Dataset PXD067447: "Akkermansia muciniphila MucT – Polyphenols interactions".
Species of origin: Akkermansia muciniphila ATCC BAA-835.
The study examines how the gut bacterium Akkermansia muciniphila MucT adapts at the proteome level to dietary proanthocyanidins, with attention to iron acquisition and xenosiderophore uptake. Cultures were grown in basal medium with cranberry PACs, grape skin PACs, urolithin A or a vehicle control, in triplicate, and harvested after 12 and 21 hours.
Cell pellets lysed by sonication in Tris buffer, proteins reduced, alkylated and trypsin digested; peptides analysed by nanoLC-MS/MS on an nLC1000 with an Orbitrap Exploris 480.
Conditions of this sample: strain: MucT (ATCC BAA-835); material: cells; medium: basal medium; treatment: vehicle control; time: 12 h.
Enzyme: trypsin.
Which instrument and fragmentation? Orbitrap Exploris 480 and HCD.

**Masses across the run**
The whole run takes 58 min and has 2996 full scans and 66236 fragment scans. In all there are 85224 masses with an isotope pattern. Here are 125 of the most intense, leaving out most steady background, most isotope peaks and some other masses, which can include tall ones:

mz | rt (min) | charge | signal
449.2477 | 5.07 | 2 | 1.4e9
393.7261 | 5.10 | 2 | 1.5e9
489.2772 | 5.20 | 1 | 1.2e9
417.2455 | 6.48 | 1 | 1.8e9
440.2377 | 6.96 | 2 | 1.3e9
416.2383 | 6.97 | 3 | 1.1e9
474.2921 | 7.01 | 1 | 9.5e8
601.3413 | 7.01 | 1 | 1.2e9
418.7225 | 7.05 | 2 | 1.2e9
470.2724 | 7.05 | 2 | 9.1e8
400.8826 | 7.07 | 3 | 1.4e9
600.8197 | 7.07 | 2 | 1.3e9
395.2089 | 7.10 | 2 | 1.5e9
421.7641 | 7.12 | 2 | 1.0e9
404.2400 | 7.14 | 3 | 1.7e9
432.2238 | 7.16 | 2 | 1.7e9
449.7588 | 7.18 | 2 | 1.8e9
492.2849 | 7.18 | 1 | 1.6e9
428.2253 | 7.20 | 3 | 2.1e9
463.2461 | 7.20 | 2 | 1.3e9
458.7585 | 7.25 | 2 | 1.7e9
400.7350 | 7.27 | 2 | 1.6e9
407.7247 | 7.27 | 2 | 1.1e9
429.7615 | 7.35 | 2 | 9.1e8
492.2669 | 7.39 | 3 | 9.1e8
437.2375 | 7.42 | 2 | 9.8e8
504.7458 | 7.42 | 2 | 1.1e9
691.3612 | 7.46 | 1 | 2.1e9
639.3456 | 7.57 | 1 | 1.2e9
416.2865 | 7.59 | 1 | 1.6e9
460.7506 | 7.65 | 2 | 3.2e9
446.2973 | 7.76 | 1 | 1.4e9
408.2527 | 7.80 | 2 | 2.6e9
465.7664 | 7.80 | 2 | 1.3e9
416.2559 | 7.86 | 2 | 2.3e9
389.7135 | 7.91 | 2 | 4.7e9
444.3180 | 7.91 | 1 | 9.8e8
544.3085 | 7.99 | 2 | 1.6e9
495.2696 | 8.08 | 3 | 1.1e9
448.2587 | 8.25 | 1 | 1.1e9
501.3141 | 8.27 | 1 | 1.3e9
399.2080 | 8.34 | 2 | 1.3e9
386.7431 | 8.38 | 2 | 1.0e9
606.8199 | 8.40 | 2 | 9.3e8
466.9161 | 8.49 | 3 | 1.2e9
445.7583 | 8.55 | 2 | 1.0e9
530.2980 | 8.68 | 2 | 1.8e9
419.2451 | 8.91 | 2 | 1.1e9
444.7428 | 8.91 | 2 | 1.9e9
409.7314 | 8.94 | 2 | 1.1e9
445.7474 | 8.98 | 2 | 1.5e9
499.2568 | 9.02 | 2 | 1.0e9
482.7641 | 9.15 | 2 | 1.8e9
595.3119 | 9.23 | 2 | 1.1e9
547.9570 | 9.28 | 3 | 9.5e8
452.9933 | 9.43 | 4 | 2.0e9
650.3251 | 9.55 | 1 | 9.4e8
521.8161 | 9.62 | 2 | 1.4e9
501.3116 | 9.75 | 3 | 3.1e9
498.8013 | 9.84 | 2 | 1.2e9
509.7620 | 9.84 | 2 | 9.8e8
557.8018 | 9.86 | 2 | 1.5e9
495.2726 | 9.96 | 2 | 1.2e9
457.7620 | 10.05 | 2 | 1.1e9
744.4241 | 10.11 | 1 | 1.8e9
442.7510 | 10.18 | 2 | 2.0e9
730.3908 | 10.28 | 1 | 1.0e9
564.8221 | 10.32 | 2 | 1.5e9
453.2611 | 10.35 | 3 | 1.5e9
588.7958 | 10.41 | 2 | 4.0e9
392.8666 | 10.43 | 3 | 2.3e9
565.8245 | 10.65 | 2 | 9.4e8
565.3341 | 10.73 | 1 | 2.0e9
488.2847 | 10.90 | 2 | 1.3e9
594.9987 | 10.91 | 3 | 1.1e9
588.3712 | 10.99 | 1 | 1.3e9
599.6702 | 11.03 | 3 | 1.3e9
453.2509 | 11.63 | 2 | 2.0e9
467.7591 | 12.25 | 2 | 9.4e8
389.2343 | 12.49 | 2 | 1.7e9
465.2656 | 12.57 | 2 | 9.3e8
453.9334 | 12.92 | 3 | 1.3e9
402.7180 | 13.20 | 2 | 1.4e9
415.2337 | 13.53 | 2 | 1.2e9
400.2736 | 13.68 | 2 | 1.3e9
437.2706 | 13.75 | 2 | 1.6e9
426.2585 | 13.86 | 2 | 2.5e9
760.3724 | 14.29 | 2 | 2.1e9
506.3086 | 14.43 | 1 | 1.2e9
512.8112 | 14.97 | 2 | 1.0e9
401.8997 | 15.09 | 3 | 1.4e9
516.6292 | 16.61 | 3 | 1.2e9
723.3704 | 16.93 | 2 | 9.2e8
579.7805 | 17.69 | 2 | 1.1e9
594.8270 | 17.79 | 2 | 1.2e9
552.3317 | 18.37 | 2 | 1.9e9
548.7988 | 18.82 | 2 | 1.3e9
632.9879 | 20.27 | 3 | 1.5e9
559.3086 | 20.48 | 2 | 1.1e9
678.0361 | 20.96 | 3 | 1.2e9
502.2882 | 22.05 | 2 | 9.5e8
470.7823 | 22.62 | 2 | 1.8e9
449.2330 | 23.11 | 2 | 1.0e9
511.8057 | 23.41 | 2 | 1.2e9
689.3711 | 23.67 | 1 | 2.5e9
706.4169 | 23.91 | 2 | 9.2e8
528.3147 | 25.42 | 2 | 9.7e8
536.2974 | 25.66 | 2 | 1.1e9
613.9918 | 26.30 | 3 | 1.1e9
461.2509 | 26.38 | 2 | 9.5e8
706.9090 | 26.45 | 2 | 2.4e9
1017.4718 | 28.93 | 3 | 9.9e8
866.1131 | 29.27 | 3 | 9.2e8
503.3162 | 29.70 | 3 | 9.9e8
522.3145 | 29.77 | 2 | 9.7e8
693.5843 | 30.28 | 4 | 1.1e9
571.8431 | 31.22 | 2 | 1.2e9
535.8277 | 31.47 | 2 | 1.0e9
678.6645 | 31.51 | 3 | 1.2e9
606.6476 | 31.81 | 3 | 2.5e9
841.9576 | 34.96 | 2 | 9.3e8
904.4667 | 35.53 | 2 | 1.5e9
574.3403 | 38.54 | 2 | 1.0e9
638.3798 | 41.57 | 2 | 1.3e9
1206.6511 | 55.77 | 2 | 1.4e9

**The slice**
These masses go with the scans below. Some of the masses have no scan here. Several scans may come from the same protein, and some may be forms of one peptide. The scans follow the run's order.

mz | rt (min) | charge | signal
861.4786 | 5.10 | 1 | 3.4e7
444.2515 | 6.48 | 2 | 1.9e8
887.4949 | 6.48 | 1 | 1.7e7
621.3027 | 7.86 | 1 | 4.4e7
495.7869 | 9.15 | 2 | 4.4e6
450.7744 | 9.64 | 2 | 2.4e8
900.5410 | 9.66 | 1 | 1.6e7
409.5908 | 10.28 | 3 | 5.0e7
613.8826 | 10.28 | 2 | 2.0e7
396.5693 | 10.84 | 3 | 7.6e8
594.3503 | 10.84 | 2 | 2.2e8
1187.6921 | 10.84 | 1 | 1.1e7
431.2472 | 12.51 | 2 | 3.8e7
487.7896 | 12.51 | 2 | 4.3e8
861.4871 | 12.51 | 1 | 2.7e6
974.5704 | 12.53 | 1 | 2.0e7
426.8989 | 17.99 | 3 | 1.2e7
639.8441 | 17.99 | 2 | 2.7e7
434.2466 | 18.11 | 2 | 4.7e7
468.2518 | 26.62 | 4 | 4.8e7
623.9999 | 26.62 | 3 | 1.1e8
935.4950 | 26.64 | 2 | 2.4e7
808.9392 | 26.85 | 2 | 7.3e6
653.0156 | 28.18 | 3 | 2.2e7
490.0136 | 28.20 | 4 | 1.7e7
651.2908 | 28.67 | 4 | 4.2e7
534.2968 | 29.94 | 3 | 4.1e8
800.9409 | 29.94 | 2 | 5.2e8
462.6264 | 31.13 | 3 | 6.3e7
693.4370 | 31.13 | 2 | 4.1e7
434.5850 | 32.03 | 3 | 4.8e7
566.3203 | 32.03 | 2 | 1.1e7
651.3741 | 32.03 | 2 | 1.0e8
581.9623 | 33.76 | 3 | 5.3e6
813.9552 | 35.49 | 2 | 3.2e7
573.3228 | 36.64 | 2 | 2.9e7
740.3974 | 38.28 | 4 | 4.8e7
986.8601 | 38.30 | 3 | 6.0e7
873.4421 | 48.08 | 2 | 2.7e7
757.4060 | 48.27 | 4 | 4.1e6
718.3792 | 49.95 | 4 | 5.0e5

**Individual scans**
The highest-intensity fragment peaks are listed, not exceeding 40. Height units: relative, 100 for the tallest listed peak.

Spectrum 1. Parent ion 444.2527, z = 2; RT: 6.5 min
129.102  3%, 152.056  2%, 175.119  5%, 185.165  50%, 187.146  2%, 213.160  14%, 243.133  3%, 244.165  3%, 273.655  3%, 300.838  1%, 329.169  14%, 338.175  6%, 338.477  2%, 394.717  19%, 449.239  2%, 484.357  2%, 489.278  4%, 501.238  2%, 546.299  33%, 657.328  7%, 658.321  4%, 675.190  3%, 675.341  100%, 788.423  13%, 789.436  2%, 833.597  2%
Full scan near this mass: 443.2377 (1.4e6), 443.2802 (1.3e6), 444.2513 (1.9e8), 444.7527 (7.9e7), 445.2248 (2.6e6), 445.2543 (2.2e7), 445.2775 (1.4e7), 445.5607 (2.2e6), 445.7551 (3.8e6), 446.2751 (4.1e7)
Hits:
1. VIEGGKER, secure
Explained peaks: 175.119 (y1), 185.165 (a2), 213.160 (b2), 243.133 (IE internal), 273.655 (y5 2+), 329.169 (y6-H2O 2+), 338.175 (y6 2+), 394.717 (y7 2+), 489.278 (y4), 546.299 (y5), 657.328 (y6-H2O), 658.321 (y6-NH3), 675.341 (y6), 788.423 (y7)

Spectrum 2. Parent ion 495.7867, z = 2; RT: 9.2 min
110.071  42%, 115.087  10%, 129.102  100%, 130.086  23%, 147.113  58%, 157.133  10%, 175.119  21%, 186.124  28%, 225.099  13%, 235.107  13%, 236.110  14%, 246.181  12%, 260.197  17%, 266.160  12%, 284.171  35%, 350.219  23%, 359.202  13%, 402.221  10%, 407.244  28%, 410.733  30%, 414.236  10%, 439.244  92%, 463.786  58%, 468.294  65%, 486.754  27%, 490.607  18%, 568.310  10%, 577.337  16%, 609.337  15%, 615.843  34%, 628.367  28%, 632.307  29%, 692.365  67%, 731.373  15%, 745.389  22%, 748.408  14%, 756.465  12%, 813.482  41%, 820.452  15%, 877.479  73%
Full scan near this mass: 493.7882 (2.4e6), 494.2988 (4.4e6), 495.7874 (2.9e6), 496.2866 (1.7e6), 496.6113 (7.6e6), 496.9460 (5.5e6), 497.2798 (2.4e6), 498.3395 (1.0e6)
Hits:
1. IGKDAM(+15.99)IVK, secure
Explained peaks: 129.102 (y1-H2O), 130.086 (y1-NH3), 147.113 (y1), 246.181 (y2), 402.221 (y7-NH3 2+), 407.244 (y8-CH4SO 2+), 410.733 (y7 2+), 414.236 (b4), 439.244 (y8 2+), 463.786 (parent-CH4SO 2+), 568.310 (b6-CH4SO), 577.337 (y5), 628.367 (y6-CH4SO), 632.307 (b6), 692.365 (y6), 745.389 (b7), 756.465 (y7-CH4SO), 813.482 (y8-CH4SO), 820.452 (y7), 877.479 (y8)

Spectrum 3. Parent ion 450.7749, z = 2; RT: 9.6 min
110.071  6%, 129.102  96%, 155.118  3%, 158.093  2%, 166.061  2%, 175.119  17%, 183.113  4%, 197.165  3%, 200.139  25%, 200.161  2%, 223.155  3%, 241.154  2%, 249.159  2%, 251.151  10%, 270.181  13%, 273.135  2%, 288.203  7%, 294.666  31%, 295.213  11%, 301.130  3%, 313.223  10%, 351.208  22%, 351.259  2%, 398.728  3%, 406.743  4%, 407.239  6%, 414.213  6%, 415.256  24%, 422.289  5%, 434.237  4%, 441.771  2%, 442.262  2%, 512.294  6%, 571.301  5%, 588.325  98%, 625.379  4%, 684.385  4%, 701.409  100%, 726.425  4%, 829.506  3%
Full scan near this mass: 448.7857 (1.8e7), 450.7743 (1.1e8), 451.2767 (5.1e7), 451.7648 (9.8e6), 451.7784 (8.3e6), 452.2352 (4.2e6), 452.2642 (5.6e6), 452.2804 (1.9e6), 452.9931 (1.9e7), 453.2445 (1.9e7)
Hits:
1. AKLHYLR, secure
Explained peaks: 110.071 (Imm-H), 158.093 (y1-NH3), 175.119 (y1), 183.113 (b2-NH3), 200.139 (b2), 223.155 (LH-CO internal), 251.151 (LH internal), 273.135 (HY-CO internal), 288.203 (y2), 294.666 (y4 2+), 295.213 (b3-H2O), 301.130 (HY internal), 313.223 (b3), 351.208 (y5 2+), 406.743 (y6-NH3 2+), 414.213 (LHY internal), 415.256 (y6 2+), 434.237 (y3-NH3), 441.771 (parent-H2O 2+), 442.262 (parent-NH3 2+), 571.301 (y4-NH3), 588.325 (y4), 684.385 (y5-NH3), 701.409 (y5), 726.425 (b6), 829.506 (y6)

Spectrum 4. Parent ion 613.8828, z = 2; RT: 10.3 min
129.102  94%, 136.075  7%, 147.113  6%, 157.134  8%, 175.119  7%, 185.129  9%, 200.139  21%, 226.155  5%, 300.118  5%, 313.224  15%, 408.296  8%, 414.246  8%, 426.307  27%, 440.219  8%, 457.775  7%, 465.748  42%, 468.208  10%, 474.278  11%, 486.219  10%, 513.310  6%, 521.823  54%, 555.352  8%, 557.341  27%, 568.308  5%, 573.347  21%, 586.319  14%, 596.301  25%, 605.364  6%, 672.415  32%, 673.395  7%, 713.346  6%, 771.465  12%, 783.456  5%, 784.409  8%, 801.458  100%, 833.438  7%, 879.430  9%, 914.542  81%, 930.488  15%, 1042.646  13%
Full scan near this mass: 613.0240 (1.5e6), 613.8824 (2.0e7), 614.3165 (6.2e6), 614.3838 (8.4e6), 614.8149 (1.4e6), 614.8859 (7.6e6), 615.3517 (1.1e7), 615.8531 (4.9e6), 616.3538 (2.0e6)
Hits:
1. IAKIEVVNRGK, secure
Explained peaks: 129.102 (y1-H2O), 147.113 (y1), 157.134 (a2), 185.129 (b2), 200.139 (AK internal), 313.224 (b3), 408.296 (b4-H2O), 426.307 (b4), 457.775 (y8 2+), 474.278 (y4), 513.310 (y9-NH3 2+), 521.823 (y9 2+), 555.352 (b5), 557.341 (y10 2+), 573.347 (y5), 605.364 (parent-NH3 2+), 672.415 (y6), 801.458 (y7), 914.542 (y8), 1042.646 (y9)

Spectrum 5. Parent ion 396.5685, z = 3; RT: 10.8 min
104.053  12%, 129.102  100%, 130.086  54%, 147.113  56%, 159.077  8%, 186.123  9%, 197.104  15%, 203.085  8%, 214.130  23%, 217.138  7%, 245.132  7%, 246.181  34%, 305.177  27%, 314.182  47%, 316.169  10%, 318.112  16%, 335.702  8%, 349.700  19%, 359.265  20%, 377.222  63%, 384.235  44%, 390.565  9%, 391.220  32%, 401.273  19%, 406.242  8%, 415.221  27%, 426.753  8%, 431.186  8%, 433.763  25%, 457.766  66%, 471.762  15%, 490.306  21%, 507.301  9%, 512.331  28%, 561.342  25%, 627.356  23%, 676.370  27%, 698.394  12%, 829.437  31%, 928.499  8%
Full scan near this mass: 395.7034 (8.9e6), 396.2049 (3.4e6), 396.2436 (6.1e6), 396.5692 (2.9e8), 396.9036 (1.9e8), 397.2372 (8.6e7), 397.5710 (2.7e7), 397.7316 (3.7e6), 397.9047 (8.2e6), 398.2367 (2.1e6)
Relative to scan 2, this peptide measures about 197.12 Da heavier. Shared peaks include scan 2's y1 and y2. Moved by the same mass: that scan's b6 to 829.437 (b8 here).
Hits:
1. GRIGKDAMIVK, secure
Explained peaks: 104.053 (Imm-M), 129.102 (y1-H2O), 130.086 (y1-NH3), 147.113 (y1), 186.123 (GK internal), 197.104 (b2-NH3), 203.085 (AM internal), 214.130 (b2), 217.138 (MI-CO internal), 245.132 (MI internal), 246.181 (y2), 305.177 (b6-H2O 2+), 314.182 (b6 2+), 316.169 (AMI internal), 318.112 (DAM internal), 349.700 (b7 2+), 359.265 (y3), 384.235 (b4), 390.565 (parent-H2O 3+), 415.221 (b8 2+), 471.762 (b9 2+), 490.306 (y4), 512.331 (b5), 561.342 (y5), 627.356 (b6), 676.370 (y6), 698.394 (b7), 829.437 (b8)

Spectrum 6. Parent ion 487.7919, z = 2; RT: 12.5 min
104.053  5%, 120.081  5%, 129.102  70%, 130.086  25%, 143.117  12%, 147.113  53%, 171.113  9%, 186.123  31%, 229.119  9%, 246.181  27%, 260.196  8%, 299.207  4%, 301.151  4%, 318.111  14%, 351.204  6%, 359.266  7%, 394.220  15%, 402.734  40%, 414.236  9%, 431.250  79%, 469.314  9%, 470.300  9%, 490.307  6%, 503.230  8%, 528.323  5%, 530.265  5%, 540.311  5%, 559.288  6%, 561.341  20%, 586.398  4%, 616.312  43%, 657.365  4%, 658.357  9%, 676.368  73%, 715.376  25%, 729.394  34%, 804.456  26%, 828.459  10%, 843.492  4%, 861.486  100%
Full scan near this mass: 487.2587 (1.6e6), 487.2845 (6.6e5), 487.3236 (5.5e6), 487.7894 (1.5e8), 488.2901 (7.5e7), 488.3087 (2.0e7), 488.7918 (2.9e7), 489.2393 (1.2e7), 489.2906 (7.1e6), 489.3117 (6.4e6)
Relative to scan 2, this peptide measures about 15.99 Da lighter. Shared peaks include scan 2's b4, y1 and y2. Moved by the same mass: that scan's b6 to 616.312, b7 to 729.394, y5 to 561.341, y6 to 676.368, y7 to 804.456.
Hits:
1. IGKDAMIVK, secure
Explained peaks: 104.053 (Imm-M), 129.102 (y1-H2O), 130.086 (y1-NH3), 143.117 (a2), 147.113 (y1), 171.113 (b2), 186.123 (GK internal), 246.181 (y2), 299.207 (b3), 301.151 (GKD internal), 318.111 (DAM internal), 359.266 (y3), 394.220 (y7-NH3 2+), 402.734 (y7 2+), 414.236 (b4), 431.250 (y8 2+), 490.307 (y4), 561.341 (y5), 616.312 (b6), 658.357 (y6-H2O), 676.368 (y6), 729.394 (b7), 804.456 (y7), 828.459 (b8), 861.486 (y8)

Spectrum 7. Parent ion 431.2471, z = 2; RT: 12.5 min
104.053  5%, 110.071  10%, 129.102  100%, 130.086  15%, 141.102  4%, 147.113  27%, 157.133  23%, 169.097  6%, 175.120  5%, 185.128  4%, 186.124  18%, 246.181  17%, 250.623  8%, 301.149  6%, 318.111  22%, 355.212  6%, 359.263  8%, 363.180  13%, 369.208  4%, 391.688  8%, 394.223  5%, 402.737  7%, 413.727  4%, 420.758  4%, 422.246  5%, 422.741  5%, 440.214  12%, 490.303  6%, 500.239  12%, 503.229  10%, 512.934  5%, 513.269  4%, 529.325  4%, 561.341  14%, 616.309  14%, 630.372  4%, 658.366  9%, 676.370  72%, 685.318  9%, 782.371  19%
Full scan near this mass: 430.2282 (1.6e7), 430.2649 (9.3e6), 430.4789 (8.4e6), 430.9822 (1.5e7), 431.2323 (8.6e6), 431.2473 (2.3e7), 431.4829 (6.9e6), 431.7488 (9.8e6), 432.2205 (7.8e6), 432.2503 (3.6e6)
Against scan 6, the neutral mass is about 113.09 Da lighter. The two peak together, so the shorter may have broken off the longer in the ion source. The peaks in common include that scan's y1, y2, y3, y4, y5, y6 and y7 2+. Moved by the same mass: that scan's b3 to 186.124 (b2 here), b4 to 301.149 (b3 here), b6 to 503.229 (b5 here), b7 to 616.309 (b6 here).
Hits:
1. GKDAMIVK, secure
Explained peaks: 104.053 (Imm-M), 129.102 (y1-H2O), 130.086 (y1-NH3), 147.113 (y1), 169.097 (b2-NH3), 186.124 (b2), 246.181 (y2), 301.149 (b3), 318.111 (DAM internal), 359.263 (y3), 394.223 (y7-NH3 2+), 402.737 (y7 2+), 422.246 (parent-H2O 2+), 422.741 (parent-NH3 2+), 490.303 (y4), 503.229 (b5), 561.341 (y5), 616.309 (b6), 658.366 (y6-H2O), 676.370 (y6)

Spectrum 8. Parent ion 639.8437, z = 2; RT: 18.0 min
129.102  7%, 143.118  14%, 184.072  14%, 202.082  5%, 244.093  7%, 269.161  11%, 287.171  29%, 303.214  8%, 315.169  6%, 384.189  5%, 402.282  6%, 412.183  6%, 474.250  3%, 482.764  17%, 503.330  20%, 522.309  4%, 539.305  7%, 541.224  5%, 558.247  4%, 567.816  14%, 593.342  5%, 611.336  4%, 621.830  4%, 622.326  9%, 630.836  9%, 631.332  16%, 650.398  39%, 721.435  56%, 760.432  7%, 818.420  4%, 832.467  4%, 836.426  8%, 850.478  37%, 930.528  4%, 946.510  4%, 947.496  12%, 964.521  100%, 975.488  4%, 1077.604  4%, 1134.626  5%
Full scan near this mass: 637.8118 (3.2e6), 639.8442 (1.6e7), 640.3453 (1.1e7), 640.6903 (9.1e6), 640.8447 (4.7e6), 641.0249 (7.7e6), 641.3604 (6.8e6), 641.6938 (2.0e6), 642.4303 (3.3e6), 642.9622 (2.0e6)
Hits:
1. GSGINEAFTVRK, secure
Explained peaks: 129.102 (y1-H2O), 184.072 (b3-H2O), 202.082 (b3), 244.093 (NE internal), 287.171 (a4), 303.214 (y2), 315.169 (b4), 402.282 (y3), 412.183 (b5-NH3), 474.250 (y8-NH3 2+), 482.764 (y8 2+), 503.330 (y4), 539.305 (y9 2+), 541.224 (b6-NH3), 558.247 (b6), 567.816 (y10 2+), 611.336 (y11 2+), 630.836 (parent-H2O 2+), 631.332 (parent-NH3 2+), 650.398 (y5), 721.435 (y6), 832.467 (y7-H2O), 850.478 (y7), 946.510 (y8-H2O), 947.496 (y8-NH3), 964.521 (y8), 1077.604 (y9), 1134.626 (y10)

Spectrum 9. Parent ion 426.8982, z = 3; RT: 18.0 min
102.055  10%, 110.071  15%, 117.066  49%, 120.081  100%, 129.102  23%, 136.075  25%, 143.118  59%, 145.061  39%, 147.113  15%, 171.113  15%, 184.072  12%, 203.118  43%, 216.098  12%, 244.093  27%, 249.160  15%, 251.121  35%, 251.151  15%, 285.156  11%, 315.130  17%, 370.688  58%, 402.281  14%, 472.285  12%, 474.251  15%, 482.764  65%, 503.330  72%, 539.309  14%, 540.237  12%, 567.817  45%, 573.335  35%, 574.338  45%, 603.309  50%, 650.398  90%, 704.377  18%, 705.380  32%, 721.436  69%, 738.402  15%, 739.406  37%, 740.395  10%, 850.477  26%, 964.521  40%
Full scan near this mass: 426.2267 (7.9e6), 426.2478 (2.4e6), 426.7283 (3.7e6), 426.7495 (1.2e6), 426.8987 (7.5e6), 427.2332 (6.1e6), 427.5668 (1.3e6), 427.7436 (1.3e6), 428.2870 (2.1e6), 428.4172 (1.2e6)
The same neutral mass as scan 8, at another charge and at about the same time. Recurring here: that scan's y4, y5, y6, y7, y8, y8 2+, y9 2+ and y10 2+.
Hits:
1. GSGINEAFTVRK, secure
Explained peaks: 102.055 (Imm-E), 117.066 (a2), 120.081 (Imm-F), 129.102 (y1-H2O), 143.118 (GI-CO internal), 145.061 (b2), 147.113 (y1), 171.113 (GI internal), 184.072 (b3-H2O), 216.098 (NE-CO internal), 244.093 (NE internal), 285.156 (GIN internal), 315.130 (NEA internal), 402.281 (y3), 474.251 (y8-NH3 2+), 482.764 (y8 2+), 503.330 (y4), 539.309 (y9 2+), 540.237 (b6-H2O), 567.817 (y10 2+), 650.398 (y5), 721.436 (y6), 850.477 (y7), 964.521 (y8)

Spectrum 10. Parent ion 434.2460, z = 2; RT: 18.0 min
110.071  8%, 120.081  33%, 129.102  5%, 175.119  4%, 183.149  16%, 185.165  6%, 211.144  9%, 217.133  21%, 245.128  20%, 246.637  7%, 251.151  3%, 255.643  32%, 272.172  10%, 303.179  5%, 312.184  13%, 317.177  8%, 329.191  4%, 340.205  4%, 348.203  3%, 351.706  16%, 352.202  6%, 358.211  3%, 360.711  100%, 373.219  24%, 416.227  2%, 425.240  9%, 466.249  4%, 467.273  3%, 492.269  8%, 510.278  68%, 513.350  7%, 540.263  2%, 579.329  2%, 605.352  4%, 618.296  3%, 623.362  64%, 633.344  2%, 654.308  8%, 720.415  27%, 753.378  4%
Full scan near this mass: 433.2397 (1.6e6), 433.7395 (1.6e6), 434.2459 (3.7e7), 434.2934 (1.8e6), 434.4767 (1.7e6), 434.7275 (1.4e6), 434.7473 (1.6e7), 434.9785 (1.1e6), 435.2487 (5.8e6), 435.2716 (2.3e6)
Hits:
1. FPLHTPR, secure
Explained peaks: 110.071 (Imm-H), 120.081 (Imm-F), 175.119 (y1), 183.149 (PL-CO internal), 211.144 (PL internal), 217.133 (a2), 245.128 (b2), 246.637 (y4-H2O 2+), 251.151 (LH internal), 255.643 (y4 2+), 272.172 (y2), 303.179 (y5-H2O 2+), 312.184 (y5 2+), 340.205 (b3-H2O), 348.203 (PLH internal), 351.706 (y6-H2O 2+), 352.202 (y6-NH3 2+), 358.211 (b3), 360.711 (y6 2+), 373.219 (y3), 425.240 (parent-H2O 2+), 492.269 (y4-H2O), 510.278 (y4), 605.352 (y5-H2O), 623.362 (y5), 720.415 (y6)

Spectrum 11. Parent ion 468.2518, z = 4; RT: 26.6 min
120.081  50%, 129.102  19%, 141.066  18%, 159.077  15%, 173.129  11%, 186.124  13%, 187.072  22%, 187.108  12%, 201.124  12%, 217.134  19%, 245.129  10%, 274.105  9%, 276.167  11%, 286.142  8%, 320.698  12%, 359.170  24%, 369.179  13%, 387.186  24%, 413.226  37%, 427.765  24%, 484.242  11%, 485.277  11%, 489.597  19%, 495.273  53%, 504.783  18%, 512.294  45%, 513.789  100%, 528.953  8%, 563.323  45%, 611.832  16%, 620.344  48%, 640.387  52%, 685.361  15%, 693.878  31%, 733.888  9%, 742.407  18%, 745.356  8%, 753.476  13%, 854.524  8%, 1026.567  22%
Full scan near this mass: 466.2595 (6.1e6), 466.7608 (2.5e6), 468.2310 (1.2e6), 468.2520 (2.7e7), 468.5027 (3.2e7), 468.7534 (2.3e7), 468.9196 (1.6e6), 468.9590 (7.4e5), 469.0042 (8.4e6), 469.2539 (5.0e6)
Hits:
1. ADVTPFNVGDTIKVHTR, secure
Explained peaks: 120.081 (Imm-F), 159.077 (a2), 173.129 (VT-CO internal), 187.072 (b2), 201.124 (VT internal), 217.134 (PF-CO internal), 245.129 (PF internal), 274.105 (GDT internal), 276.167 (y2), 286.142 (b3), 320.698 (y5 2+), 359.170 (PFN internal), 369.179 (b4-H2O), 387.186 (b4), 413.226 (y3), 427.765 (y7 2+), 484.242 (b5), 485.277 (y8 2+), 495.273 (y13 3+), 504.783 (y9-H2O 2+), 512.294 (y4), 513.789 (y9 2+), 528.953 (y14 3+), 563.323 (y10 2+), 611.832 (y11-NH3 2+), 620.344 (y11 2+), 640.387 (y5), 685.361 (y12-NH3 2+), 693.878 (y12 2+), 733.888 (y13-NH3 2+), 742.407 (y13 2+), 745.356 (b7), 753.476 (y6), 854.524 (y7), 1026.567 (y9)

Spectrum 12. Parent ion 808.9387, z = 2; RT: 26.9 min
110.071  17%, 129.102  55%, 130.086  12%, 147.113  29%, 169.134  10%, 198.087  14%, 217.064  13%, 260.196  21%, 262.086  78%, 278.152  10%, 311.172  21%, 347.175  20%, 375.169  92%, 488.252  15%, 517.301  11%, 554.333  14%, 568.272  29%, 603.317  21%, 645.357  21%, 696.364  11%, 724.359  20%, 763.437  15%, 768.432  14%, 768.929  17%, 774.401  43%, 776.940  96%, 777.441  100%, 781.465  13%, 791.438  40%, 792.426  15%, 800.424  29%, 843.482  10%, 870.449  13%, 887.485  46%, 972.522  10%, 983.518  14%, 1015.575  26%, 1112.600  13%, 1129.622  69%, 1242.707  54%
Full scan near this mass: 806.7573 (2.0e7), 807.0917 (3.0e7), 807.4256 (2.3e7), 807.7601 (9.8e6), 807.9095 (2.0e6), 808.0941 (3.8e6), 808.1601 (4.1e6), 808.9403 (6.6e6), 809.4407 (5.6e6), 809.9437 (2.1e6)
Hits:
1. M(+15.99)NIINKIEQEQLK, secure
Explained peaks: 129.102 (y1-H2O), 130.086 (y1-NH3), 147.113 (y1), 198.087 (b2-CH4SO), 260.196 (y2), 262.086 (b2), 311.172 (b3-CH4SO), 347.175 (a3), 375.169 (b3), 488.252 (b4), 517.301 (y4), 645.357 (y5), 774.401 (y6), 776.940 (parent-CH4SO 2+), 777.441 (parent-CH4SO 2+ M+1), 800.424 (parent-NH3 2+), 843.482 (b7), 870.449 (y7-NH3), 887.485 (y7), 972.522 (b8), 1015.575 (y8), 1112.600 (y9-NH3), 1129.622 (y9), 1242.707 (y10)

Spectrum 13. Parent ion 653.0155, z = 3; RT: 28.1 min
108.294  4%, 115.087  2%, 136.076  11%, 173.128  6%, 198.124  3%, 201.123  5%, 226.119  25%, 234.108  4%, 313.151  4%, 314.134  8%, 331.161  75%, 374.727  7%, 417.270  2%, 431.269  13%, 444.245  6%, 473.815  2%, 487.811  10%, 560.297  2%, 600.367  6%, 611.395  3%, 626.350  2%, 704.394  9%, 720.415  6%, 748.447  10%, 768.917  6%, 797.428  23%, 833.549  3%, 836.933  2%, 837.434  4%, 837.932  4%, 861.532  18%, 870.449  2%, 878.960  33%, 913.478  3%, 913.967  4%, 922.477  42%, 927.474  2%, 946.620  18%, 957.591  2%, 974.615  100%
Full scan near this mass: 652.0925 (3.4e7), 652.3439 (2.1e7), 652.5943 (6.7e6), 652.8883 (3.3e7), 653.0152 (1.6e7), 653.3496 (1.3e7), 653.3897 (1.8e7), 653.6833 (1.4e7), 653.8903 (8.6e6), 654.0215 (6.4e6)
Hits:
1. ISYGEGVERVFPLHTPR, probable
Explained peaks: 136.076 (Imm-Y), 173.128 (a2), 201.123 (b2), 626.350 (y10 2+), 704.394 (y12 2+), 720.415 (y6), 768.917 (y13 2+), 797.428 (y14 2+), 870.449 (y15-NH3 2+), 878.960 (y15 2+), 913.478 (y16-H2O 2+), 913.967 (y16-NH3 2+), 922.477 (y16 2+)
Likely co-fragmented peptide: VLRIEHLLPQS, 2+, precursor 652.89. Ions: 234.108 (y2), 331.161 (y3), 444.245 (y4), 748.447 (b6), 861.532 (b7), 974.615 (b8)

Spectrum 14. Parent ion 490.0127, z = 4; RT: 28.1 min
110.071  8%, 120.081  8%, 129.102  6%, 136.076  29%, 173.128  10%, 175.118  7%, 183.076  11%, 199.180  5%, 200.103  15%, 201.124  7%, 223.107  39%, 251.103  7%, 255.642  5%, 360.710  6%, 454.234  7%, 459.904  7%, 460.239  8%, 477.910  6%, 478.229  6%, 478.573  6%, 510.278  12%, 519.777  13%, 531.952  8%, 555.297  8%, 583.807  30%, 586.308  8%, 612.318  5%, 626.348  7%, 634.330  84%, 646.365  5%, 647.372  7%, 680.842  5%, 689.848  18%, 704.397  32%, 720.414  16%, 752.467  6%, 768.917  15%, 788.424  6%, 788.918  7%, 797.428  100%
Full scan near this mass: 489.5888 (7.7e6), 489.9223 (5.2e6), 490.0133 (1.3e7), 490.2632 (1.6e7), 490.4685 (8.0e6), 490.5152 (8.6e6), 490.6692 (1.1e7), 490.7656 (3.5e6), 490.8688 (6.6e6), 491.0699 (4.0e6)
The same neutral mass as scan 13, in a different charge state and at about the same time. Recurring here: that scan's b2, y6, y10 2+, y12 2+, y13 2+ and y14 2+.
Hits:
1. ISYGEGVERVFPLHTPR, secure
Explained peaks: 110.071 (Imm-H), 120.081 (Imm-F), 136.076 (Imm-Y), 173.128 (a2), 175.118 (y1), 201.124 (b2), 223.107 (SY-CO internal), 251.103 (SY internal), 255.642 (y4 2+), 360.710 (y6 2+), 510.278 (y4), 531.952 (y14 3+), 586.308 (y15 3+), 626.348 (y10 2+), 704.397 (y12 2+), 720.414 (y6), 768.917 (y13 2+), 788.424 (y14-H2O 2+), 788.918 (y14-NH3 2+), 797.428 (y14 2+)

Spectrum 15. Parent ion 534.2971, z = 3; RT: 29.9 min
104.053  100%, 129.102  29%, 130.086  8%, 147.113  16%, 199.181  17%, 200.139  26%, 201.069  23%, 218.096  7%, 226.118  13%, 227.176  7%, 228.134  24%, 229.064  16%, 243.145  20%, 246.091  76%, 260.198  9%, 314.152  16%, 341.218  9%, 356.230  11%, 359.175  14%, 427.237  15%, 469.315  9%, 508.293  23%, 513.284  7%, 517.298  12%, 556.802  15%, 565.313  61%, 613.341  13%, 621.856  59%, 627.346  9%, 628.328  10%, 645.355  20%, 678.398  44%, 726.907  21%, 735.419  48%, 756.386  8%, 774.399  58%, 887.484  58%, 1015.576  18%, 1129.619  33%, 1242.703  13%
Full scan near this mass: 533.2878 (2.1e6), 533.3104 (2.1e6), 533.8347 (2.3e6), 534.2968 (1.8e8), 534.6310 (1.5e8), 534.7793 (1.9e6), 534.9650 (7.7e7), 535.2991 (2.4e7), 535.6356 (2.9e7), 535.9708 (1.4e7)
Compared with scan 12, this peptide measures about 15.99 Da lighter. Shared peaks include that scan's y2, y4, y5, y6, y7, y8, y9 and y10. Shifted by that mass: scan 12's b2 to 246.091, b3 to 359.175.
Hits:
1. MNIINKIEQEQLK, secure
Explained peaks: 104.053 (Imm-M), 129.102 (y1-H2O), 130.086 (y1-NH3), 147.113 (y1), 199.181 (II-CO internal), 200.139 (NI-CO internal), 218.096 (a2), 227.176 (II internal), 228.134 (NI internal), 229.064 (b2-NH3), 243.145 (NK internal), 246.091 (b2), 260.198 (y2), 341.218 (NII internal), 356.230 (INK internal), 359.175 (b3), 469.315 (IINK internal), 508.293 (y8 2+), 517.298 (y4), 556.802 (y9-NH3 2+), 565.313 (y9 2+), 613.341 (y10-NH3 2+), 621.856 (y10 2+), 627.346 (y5-H2O), 628.328 (y5-NH3), 645.355 (y5), 678.398 (y11 2+), 726.907 (y12-NH3 2+), 735.419 (y12 2+), 756.386 (y6-H2O), 774.399 (y6), 887.484 (y7), 1015.576 (y8), 1129.619 (y9), 1242.703 (y10)

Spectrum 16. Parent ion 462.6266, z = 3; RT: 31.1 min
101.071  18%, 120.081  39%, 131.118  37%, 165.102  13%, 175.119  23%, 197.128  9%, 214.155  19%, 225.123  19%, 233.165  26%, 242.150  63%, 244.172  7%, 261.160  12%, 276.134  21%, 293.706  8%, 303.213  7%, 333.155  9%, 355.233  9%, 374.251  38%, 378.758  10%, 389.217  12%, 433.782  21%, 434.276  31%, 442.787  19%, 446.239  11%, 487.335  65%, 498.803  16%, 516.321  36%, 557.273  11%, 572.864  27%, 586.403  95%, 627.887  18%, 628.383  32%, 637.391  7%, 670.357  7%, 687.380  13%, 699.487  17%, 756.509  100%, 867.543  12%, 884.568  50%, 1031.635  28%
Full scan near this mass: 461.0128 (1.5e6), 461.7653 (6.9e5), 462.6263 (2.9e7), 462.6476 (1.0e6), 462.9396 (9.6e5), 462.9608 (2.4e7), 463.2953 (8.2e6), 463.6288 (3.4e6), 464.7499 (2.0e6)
Hits:
1. IQIFQGIVIAKR, secure
Explained peaks: 101.071 (Imm-Q), 120.081 (Imm-F), 175.119 (y1), 214.155 (a2), 225.123 (b2-NH3), 233.165 (IF-CO internal), 242.150 (b2), 244.172 (y4 2+), 261.160 (IF internal), 276.134 (FQ internal), 293.706 (y5 2+), 303.213 (y2), 333.155 (FQG internal), 355.233 (b3), 374.251 (y3), 378.758 (y7 2+), 389.217 (QIF internal), 434.276 (y8-NH3 2+), 442.787 (y8 2+), 446.239 (IFQG internal), 487.335 (y4), 516.321 (y9 2+), 572.864 (y10 2+), 586.403 (y5), 628.383 (y11-NH3 2+), 670.357 (b6-NH3), 687.380 (b6), 699.487 (y6), 756.509 (y7), 867.543 (y8-NH3), 884.568 (y8), 1031.635 (y9)

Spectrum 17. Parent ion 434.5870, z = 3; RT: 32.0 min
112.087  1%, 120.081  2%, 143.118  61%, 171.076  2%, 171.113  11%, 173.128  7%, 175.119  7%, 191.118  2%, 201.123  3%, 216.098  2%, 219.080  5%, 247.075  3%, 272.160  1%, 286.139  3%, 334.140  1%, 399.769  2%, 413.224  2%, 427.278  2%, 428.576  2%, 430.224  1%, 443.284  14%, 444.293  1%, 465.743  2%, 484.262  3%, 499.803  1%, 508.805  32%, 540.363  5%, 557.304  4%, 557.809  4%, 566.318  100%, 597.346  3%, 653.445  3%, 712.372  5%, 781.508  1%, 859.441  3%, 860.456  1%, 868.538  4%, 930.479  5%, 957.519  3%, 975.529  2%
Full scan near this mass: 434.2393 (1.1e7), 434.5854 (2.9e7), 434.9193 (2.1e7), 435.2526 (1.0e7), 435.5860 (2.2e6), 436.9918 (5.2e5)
Hits:
1. GIDMSQILLRR, probable
Explained peaks: 112.087 (Imm-R-NH3), 143.118 (a2), 171.113 (b2), 175.119 (y1), 216.098 (SQ internal), 219.080 (MS internal), 247.075 (DM internal), 286.139 (b3), 399.769 (y6 2+), 427.278 (y3-NH3), 428.576 (parent-H2O 3+), 443.284 (y7 2+), 499.803 (y8-H2O 2+), 508.805 (y8 2+), 540.363 (y4-NH3), 557.809 (y9-NH3 2+), 566.318 (y9 2+), 653.445 (y5-NH3), 781.508 (y6-NH3), 868.538 (y7-NH3)
Likely co-fragmented peptide: GLSIAFDLATHR, 3+, precursor 434.24. Ions: 413.224 (y3), 484.262 (y4), 597.346 (y5), 712.372 (y6), 859.441 (y7), 930.479 (y8)

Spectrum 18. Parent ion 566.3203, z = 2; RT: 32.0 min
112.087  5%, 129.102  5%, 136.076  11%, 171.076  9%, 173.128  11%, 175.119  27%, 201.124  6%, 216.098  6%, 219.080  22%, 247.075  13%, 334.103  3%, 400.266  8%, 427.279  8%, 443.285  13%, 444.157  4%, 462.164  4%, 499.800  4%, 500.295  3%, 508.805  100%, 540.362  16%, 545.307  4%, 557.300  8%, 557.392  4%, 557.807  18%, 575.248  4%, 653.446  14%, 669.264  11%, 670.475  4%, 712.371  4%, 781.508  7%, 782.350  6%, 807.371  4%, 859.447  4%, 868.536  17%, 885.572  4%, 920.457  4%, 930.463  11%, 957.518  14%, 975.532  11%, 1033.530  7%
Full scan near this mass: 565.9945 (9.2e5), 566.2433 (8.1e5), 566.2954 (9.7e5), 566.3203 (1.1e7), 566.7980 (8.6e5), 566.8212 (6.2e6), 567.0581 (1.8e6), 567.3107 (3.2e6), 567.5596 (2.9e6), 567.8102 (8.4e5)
Against scan 17, this peptide measures about 170.11 Da lighter. The two peak together, so the shorter may have broken off the longer in the ion source. Recurring here: that scan's y1, y7 2+ and y8 2+.
Hits:
1. DMSQILLRR, secure
Explained peaks: 112.087 (Imm-R-NH3), 175.119 (y1), 216.098 (SQ internal), 219.080 (a2), 247.075 (b2), 334.103 (b3), 427.279 (y3-NH3), 443.285 (y7 2+), 444.157 (b4-H2O), 462.164 (b4), 499.800 (y8-H2O 2+), 500.295 (y8-NH3 2+), 508.805 (y8 2+), 540.362 (y4-NH3), 557.392 (y4), 557.807 (parent-NH3 2+), 575.248 (b5), 653.446 (y5-NH3), 670.475 (y5), 781.508 (y6-NH3), 868.536 (y7-NH3), 885.572 (y7), 957.518 (b8)

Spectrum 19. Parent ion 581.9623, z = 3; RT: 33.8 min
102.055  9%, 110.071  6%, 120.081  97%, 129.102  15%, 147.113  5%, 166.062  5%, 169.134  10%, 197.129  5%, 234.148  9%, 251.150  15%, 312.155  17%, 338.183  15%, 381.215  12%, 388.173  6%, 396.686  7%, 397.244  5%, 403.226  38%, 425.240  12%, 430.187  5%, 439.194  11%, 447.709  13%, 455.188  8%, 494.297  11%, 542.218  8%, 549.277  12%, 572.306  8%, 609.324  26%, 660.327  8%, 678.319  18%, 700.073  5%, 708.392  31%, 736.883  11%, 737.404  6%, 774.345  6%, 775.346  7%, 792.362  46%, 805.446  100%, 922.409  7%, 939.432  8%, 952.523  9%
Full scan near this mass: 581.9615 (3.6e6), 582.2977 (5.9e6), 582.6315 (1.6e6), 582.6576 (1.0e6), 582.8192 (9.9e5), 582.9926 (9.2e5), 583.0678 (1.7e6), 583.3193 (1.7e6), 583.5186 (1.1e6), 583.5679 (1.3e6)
Hits:
1. IHSPNENFPVDLFSK, secure
Explained peaks: 102.055 (Imm-E), 110.071 (Imm-H), 120.081 (Imm-F), 129.102 (y1-H2O), 147.113 (y1), 169.134 (PV-CO internal), 197.129 (PV internal), 251.150 (b2), 312.155 (PVD internal), 338.183 (b3), 381.215 (y3), 388.173 (b7-NH3 2+), 396.686 (b7 2+), 403.226 (y7 2+), 425.240 (PVDL internal), 455.188 (PNEN internal), 494.297 (y4), 549.277 (b5), 572.306 (PVDLF internal), 609.324 (y5), 678.319 (b6), 708.392 (y6), 774.345 (b7-H2O), 792.362 (b7), 805.446 (y7), 922.409 (b8-NH3), 939.432 (b8), 952.523 (y8)

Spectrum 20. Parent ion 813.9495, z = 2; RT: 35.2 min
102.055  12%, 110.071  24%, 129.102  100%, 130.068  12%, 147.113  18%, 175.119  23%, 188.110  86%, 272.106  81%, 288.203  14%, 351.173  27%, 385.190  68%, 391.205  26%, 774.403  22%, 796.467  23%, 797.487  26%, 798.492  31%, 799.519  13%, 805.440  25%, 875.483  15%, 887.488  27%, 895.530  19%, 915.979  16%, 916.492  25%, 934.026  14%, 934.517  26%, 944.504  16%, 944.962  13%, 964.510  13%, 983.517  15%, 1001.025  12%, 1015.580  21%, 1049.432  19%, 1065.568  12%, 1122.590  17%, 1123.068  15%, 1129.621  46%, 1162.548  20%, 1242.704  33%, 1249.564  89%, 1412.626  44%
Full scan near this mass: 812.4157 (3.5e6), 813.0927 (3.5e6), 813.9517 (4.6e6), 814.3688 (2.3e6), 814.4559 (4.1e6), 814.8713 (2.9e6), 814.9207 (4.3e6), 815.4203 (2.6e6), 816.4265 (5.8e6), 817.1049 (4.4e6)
Against scan 15, this peptide measures about 26.01 Da heavier. The peaks in common include that scan's y1, y6, y7, y8, y9 and y10. Shifted by that mass: that scan's b2 to 272.106, b3 to 385.190.
Hits:
1. (+26.02)-MNIINKIEQEQLK, favoured
Explained peaks: 102.055 (Imm-E), 129.102 (y1-H2O), 130.068 (a1), 147.113 (y1), 272.106 (b2), 385.190 (b3), 774.403 (y6), 805.440 (parent-NH3 2+), 887.488 (y7), 1015.580 (y8), 1129.621 (y9), 1242.704 (y10)

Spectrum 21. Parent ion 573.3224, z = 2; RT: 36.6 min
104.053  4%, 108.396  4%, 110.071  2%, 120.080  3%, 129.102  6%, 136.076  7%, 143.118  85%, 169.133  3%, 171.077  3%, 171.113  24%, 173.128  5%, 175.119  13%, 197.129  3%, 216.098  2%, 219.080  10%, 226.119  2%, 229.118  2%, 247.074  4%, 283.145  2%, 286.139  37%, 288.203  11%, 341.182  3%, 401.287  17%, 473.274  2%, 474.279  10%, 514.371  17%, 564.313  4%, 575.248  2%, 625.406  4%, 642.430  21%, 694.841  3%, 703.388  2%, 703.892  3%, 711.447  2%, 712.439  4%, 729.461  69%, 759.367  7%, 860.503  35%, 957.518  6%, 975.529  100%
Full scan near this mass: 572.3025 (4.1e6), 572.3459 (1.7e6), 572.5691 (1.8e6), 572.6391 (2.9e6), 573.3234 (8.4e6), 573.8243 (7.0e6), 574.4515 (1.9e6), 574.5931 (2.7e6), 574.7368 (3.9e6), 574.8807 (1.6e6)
Compared with scan 17, this peptide measures about 156.11 Da lighter. The peaks in common include that scan's b2, b3 and y1.
Hits:
1. GIDMSQILLR, secure
Explained peaks: 104.053 (Imm-M), 143.118 (a2), 171.113 (b2), 175.119 (y1), 216.098 (SQ internal), 219.080 (MS internal), 229.118 (ID internal), 247.074 (DM internal), 286.139 (b3), 288.203 (y2), 401.287 (y3), 514.371 (y4), 564.313 (parent-H2O 2+), 625.406 (y5-NH3), 642.430 (y5), 711.447 (y6-H2O), 712.439 (y6-NH3), 729.461 (y6), 860.503 (y7), 957.518 (y8-H2O), 975.529 (y8)

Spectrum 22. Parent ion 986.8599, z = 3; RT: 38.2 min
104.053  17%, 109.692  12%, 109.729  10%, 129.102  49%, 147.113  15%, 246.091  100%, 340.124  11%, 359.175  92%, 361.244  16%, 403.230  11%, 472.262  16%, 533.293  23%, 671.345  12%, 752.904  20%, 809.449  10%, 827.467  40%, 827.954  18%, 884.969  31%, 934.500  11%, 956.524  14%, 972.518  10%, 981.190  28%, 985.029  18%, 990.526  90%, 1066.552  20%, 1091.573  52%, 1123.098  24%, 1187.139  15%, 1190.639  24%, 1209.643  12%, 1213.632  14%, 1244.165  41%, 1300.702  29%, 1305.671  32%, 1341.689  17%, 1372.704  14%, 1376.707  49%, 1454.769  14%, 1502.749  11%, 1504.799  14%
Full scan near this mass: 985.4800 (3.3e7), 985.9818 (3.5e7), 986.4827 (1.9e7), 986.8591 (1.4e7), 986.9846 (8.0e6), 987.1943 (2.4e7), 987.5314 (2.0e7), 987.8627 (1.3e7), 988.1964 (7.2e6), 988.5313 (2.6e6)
Against scan 15, this peptide measures about 1357.69 Da heavier. Recurring here: scan 15's b2, b3 and y1. Shifted by that mass, divided by the ion's charge: scan 15's y8 2+ to 1187.139 (y21 2+ here), y9 2+ to 1244.165 (y22 2+ here), y10 2+ to 1300.702 (y23 2+ here).
Hits:
1. MNIINKIEQEQLKADVTPFNVGDTIK, secure
Explained peaks: 104.053 (Imm-M), 129.102 (y1-H2O), 147.113 (y1), 246.091 (b2), 359.175 (b3), 361.244 (y3), 472.262 (b4), 533.293 (y5), 671.345 (b11 2+), 752.904 (y14 2+), 809.449 (y15 2+), 884.969 (b15 2+), 934.500 (b16 2+), 956.524 (b8), 972.518 (y9-H2O), 981.190 (parent-NH3 3+), 985.029 (b17 2+), 990.526 (y9), 1066.552 (y19 2+), 1091.573 (y10), 1123.098 (y20 2+), 1187.139 (y21 2+), 1190.639 (y11), 1213.632 (b10), 1244.165 (y22 2+), 1300.702 (y23 2+), 1305.671 (y12), 1341.689 (b11), 1376.707 (y13), 1454.769 (b12), 1504.799 (y14)

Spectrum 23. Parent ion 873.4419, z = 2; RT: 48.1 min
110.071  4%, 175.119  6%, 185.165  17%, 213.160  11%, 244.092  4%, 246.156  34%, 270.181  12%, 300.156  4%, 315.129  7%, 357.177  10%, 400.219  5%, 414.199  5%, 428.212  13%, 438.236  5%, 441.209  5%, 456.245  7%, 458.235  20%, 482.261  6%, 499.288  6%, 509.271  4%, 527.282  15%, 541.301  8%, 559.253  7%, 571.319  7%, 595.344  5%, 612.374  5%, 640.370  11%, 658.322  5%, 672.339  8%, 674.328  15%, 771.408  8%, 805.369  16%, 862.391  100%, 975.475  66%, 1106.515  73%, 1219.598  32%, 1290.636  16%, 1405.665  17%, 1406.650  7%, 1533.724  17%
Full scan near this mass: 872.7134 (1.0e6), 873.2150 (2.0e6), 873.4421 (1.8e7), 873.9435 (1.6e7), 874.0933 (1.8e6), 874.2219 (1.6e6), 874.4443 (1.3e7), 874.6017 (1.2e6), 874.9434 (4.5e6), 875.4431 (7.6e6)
Hits:
1. VLGADALMLGMCLPDAR, secure
Explained peaks: 175.119 (y1), 185.165 (a2), 213.160 (b2), 244.092 (GAD internal), 246.156 (y2), 270.181 (b3), 300.156 (DAL internal), 315.129 (GADA internal), 357.177 (LGAD internal), 438.236 (b5-H2O), 441.209 (y4-NH3), 456.245 (b5), 458.235 (y4), 499.288 (a6), 509.271 (b6-H2O), 527.282 (b6), 571.319 (y5), 612.374 (a7), 640.370 (b7), 674.328 (y6), 771.408 (b8), 805.369 (y7), 862.391 (y8), 975.475 (y9), 1106.515 (y10), 1219.598 (y11), 1290.636 (y12), 1405.665 (y13), 1533.724 (y15)

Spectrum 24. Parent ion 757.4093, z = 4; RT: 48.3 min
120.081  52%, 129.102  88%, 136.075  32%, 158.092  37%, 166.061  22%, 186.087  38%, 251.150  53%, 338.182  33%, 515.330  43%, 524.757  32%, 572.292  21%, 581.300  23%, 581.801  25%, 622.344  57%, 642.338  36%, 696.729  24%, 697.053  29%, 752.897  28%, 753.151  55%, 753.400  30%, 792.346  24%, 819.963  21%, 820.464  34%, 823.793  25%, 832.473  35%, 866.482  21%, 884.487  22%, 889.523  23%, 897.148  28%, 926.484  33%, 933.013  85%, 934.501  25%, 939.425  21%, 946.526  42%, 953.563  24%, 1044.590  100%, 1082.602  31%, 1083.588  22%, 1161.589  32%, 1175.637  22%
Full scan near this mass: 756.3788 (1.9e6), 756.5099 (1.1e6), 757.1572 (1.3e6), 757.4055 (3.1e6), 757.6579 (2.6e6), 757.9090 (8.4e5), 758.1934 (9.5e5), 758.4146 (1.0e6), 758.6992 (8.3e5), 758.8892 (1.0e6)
Hits:
1. NAGWQPRHTLPEGLATTLEYFKGILGR isolated at M+1, probable
Explained peaks: 120.081 (Imm-F), 136.075 (Imm-Y), 158.092 (a2), 186.087 (b2), 515.330 (y5), 524.757 (b9 2+), 572.292 (b10-H2O 2+), 581.300 (b10 2+), 581.801 (b10 2+ M+1), 622.344 (y17 3+), 752.897 (parent-NH3 4+), 753.151 (parent-NH3 4+ M+1), 753.400 (parent-NH3 4+ M+2), 819.963 (y15 2+), 820.464 (y15 2+ M+1), 823.793 (y22 3+), 866.482 (y23 3+), 884.487 (y16 2+), 933.013 (y17 2+), 953.563 (y8), 1082.602 (y9), 1161.589 (b10)

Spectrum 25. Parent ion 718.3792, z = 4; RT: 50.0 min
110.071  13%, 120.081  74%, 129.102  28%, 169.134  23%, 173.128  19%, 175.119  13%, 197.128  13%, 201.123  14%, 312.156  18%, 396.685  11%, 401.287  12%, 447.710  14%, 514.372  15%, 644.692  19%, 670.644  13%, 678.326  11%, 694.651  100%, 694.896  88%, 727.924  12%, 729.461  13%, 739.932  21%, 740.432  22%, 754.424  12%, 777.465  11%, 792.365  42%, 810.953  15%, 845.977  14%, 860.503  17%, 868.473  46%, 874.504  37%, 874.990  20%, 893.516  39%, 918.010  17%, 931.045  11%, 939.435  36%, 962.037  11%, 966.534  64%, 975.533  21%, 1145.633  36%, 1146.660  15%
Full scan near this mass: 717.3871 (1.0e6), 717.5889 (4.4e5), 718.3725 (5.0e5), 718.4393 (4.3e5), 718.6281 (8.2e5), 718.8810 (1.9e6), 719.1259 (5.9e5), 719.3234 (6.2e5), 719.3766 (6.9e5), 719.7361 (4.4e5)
Compared with scan 19, the neutral mass is about 1126.62 Da heavier. Recurring here: scan 19's b6, b7, b7 2+ and b8. Shifted by that mass, divided by the ion's charge: that scan's y7 2+ to 966.534 (y17 2+ here).
Hits:
1. IHSPNENFPVDLFSKGIDMSQILLR, secure
Explained peaks: 110.071 (Imm-H), 120.081 (Imm-F), 169.134 (PV-CO internal), 175.119 (y1), 197.128 (PV internal), 312.156 (PVD internal), 396.685 (b7 2+), 401.287 (y3), 514.372 (y4), 644.692 (y17 3+), 678.326 (b6), 729.461 (y6), 754.424 (y13 2+), 792.365 (b7), 810.953 (y14 2+), 860.503 (y7), 868.473 (y15 2+), 918.010 (y16 2+), 939.435 (b8), 966.534 (y17 2+), 975.533 (y8), 1145.633 (y10)

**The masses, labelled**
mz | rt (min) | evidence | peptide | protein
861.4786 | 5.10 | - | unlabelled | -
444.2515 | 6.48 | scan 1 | VIEGGKER | rplS
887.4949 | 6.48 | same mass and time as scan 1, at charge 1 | VIEGGKER | rplS
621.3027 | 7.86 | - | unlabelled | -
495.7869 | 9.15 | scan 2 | IGKDAM(+15.99)IVK | rplS
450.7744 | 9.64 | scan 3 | AKLHYLR | rplS
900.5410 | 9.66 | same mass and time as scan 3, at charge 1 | AKLHYLR | rplS
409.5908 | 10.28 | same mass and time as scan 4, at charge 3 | IAKIEVVNRGK | rplS
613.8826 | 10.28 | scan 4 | IAKIEVVNRGK | rplS
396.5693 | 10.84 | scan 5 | GRIGKDAMIVK | rplS
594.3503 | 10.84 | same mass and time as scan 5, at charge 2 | GRIGKDAMIVK | rplS
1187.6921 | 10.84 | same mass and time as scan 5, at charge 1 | GRIGKDAMIVK | rplS
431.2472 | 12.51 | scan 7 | GKDAMIVK | rplS
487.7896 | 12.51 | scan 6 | IGKDAMIVK | rplS
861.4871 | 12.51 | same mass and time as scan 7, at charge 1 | GKDAMIVK | rplS
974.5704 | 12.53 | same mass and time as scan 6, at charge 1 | IGKDAMIVK | rplS
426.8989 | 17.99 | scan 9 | GSGINEAFTVRK | rplS
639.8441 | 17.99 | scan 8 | GSGINEAFTVRK | rplS
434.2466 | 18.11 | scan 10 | FPLHTPR | rplS
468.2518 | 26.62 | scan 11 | ADVTPFNVGDTIKVHTR | rplS
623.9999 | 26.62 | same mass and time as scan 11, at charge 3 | ADVTPFNVGDTIKVHTR | rplS
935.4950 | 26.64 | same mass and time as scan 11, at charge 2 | ADVTPFNVGDTIKVHTR | rplS
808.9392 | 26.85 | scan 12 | M(+15.99)NIINKIEQEQLK | rplS
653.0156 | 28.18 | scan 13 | ISYGEGVERVFPLHTPR | rplS
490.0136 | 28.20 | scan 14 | ISYGEGVERVFPLHTPR | rplS
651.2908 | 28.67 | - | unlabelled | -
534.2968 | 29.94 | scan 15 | MNIINKIEQEQLK | rplS
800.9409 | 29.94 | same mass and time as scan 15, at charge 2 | MNIINKIEQEQLK | rplS
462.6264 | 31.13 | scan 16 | IQIFQGIVIAKR | rplS
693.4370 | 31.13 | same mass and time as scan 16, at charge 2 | IQIFQGIVIAKR | rplS
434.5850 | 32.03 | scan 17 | GIDMSQILLRR | Peptidase M20 (B2UMM1)
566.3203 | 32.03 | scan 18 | DMSQILLRR | Peptidase M20 (B2UMM1)
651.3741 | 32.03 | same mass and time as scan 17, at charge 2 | GIDMSQILLRR | Peptidase M20 (B2UMM1)
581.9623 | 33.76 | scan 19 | IHSPNENFPVDLFSK | Peptidase M20 (B2UMM1)
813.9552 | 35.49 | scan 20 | (+26.02)-MNIINKIEQEQLK (uncertain) | rplS, if the peptide is right
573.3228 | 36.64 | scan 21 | GIDMSQILLR | Peptidase M20 (B2UMM1)
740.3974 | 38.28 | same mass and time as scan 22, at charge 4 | MNIINKIEQEQLKADVTPFNVGDTIK | rplS
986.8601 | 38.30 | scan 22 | MNIINKIEQEQLKADVTPFNVGDTIK | rplS
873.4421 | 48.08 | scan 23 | VLGADALMLGMCLPDAR | Peptidase M20 (B2UMM1)
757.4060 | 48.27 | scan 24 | NAGWQPRHTLPEGLATTLEYFKGILGR isolated at M+1 | -
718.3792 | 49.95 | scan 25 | IHSPNENFPVDLFSKGIDMSQILLR | Peptidase M20 (B2UMM1)

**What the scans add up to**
- Scans 1, 2, 3, 4, 5, 6, 7, 8, 9, 10, 11, 12, 13, 14, 15, 16 and 22: 13 peptides of Large ribosomal subunit protein bL19 (rplS, B2UM93). These scans cover residues 1-90 and 94-111 of its 115 residues. Scan 20 may belong here too.
- Scans 17, 18, 19, 21, 23 and 25: 6 peptides of Peptidase M20 (Amuc_1759, B2UMM1). These scans cover residues 417-459 of its 465 residues.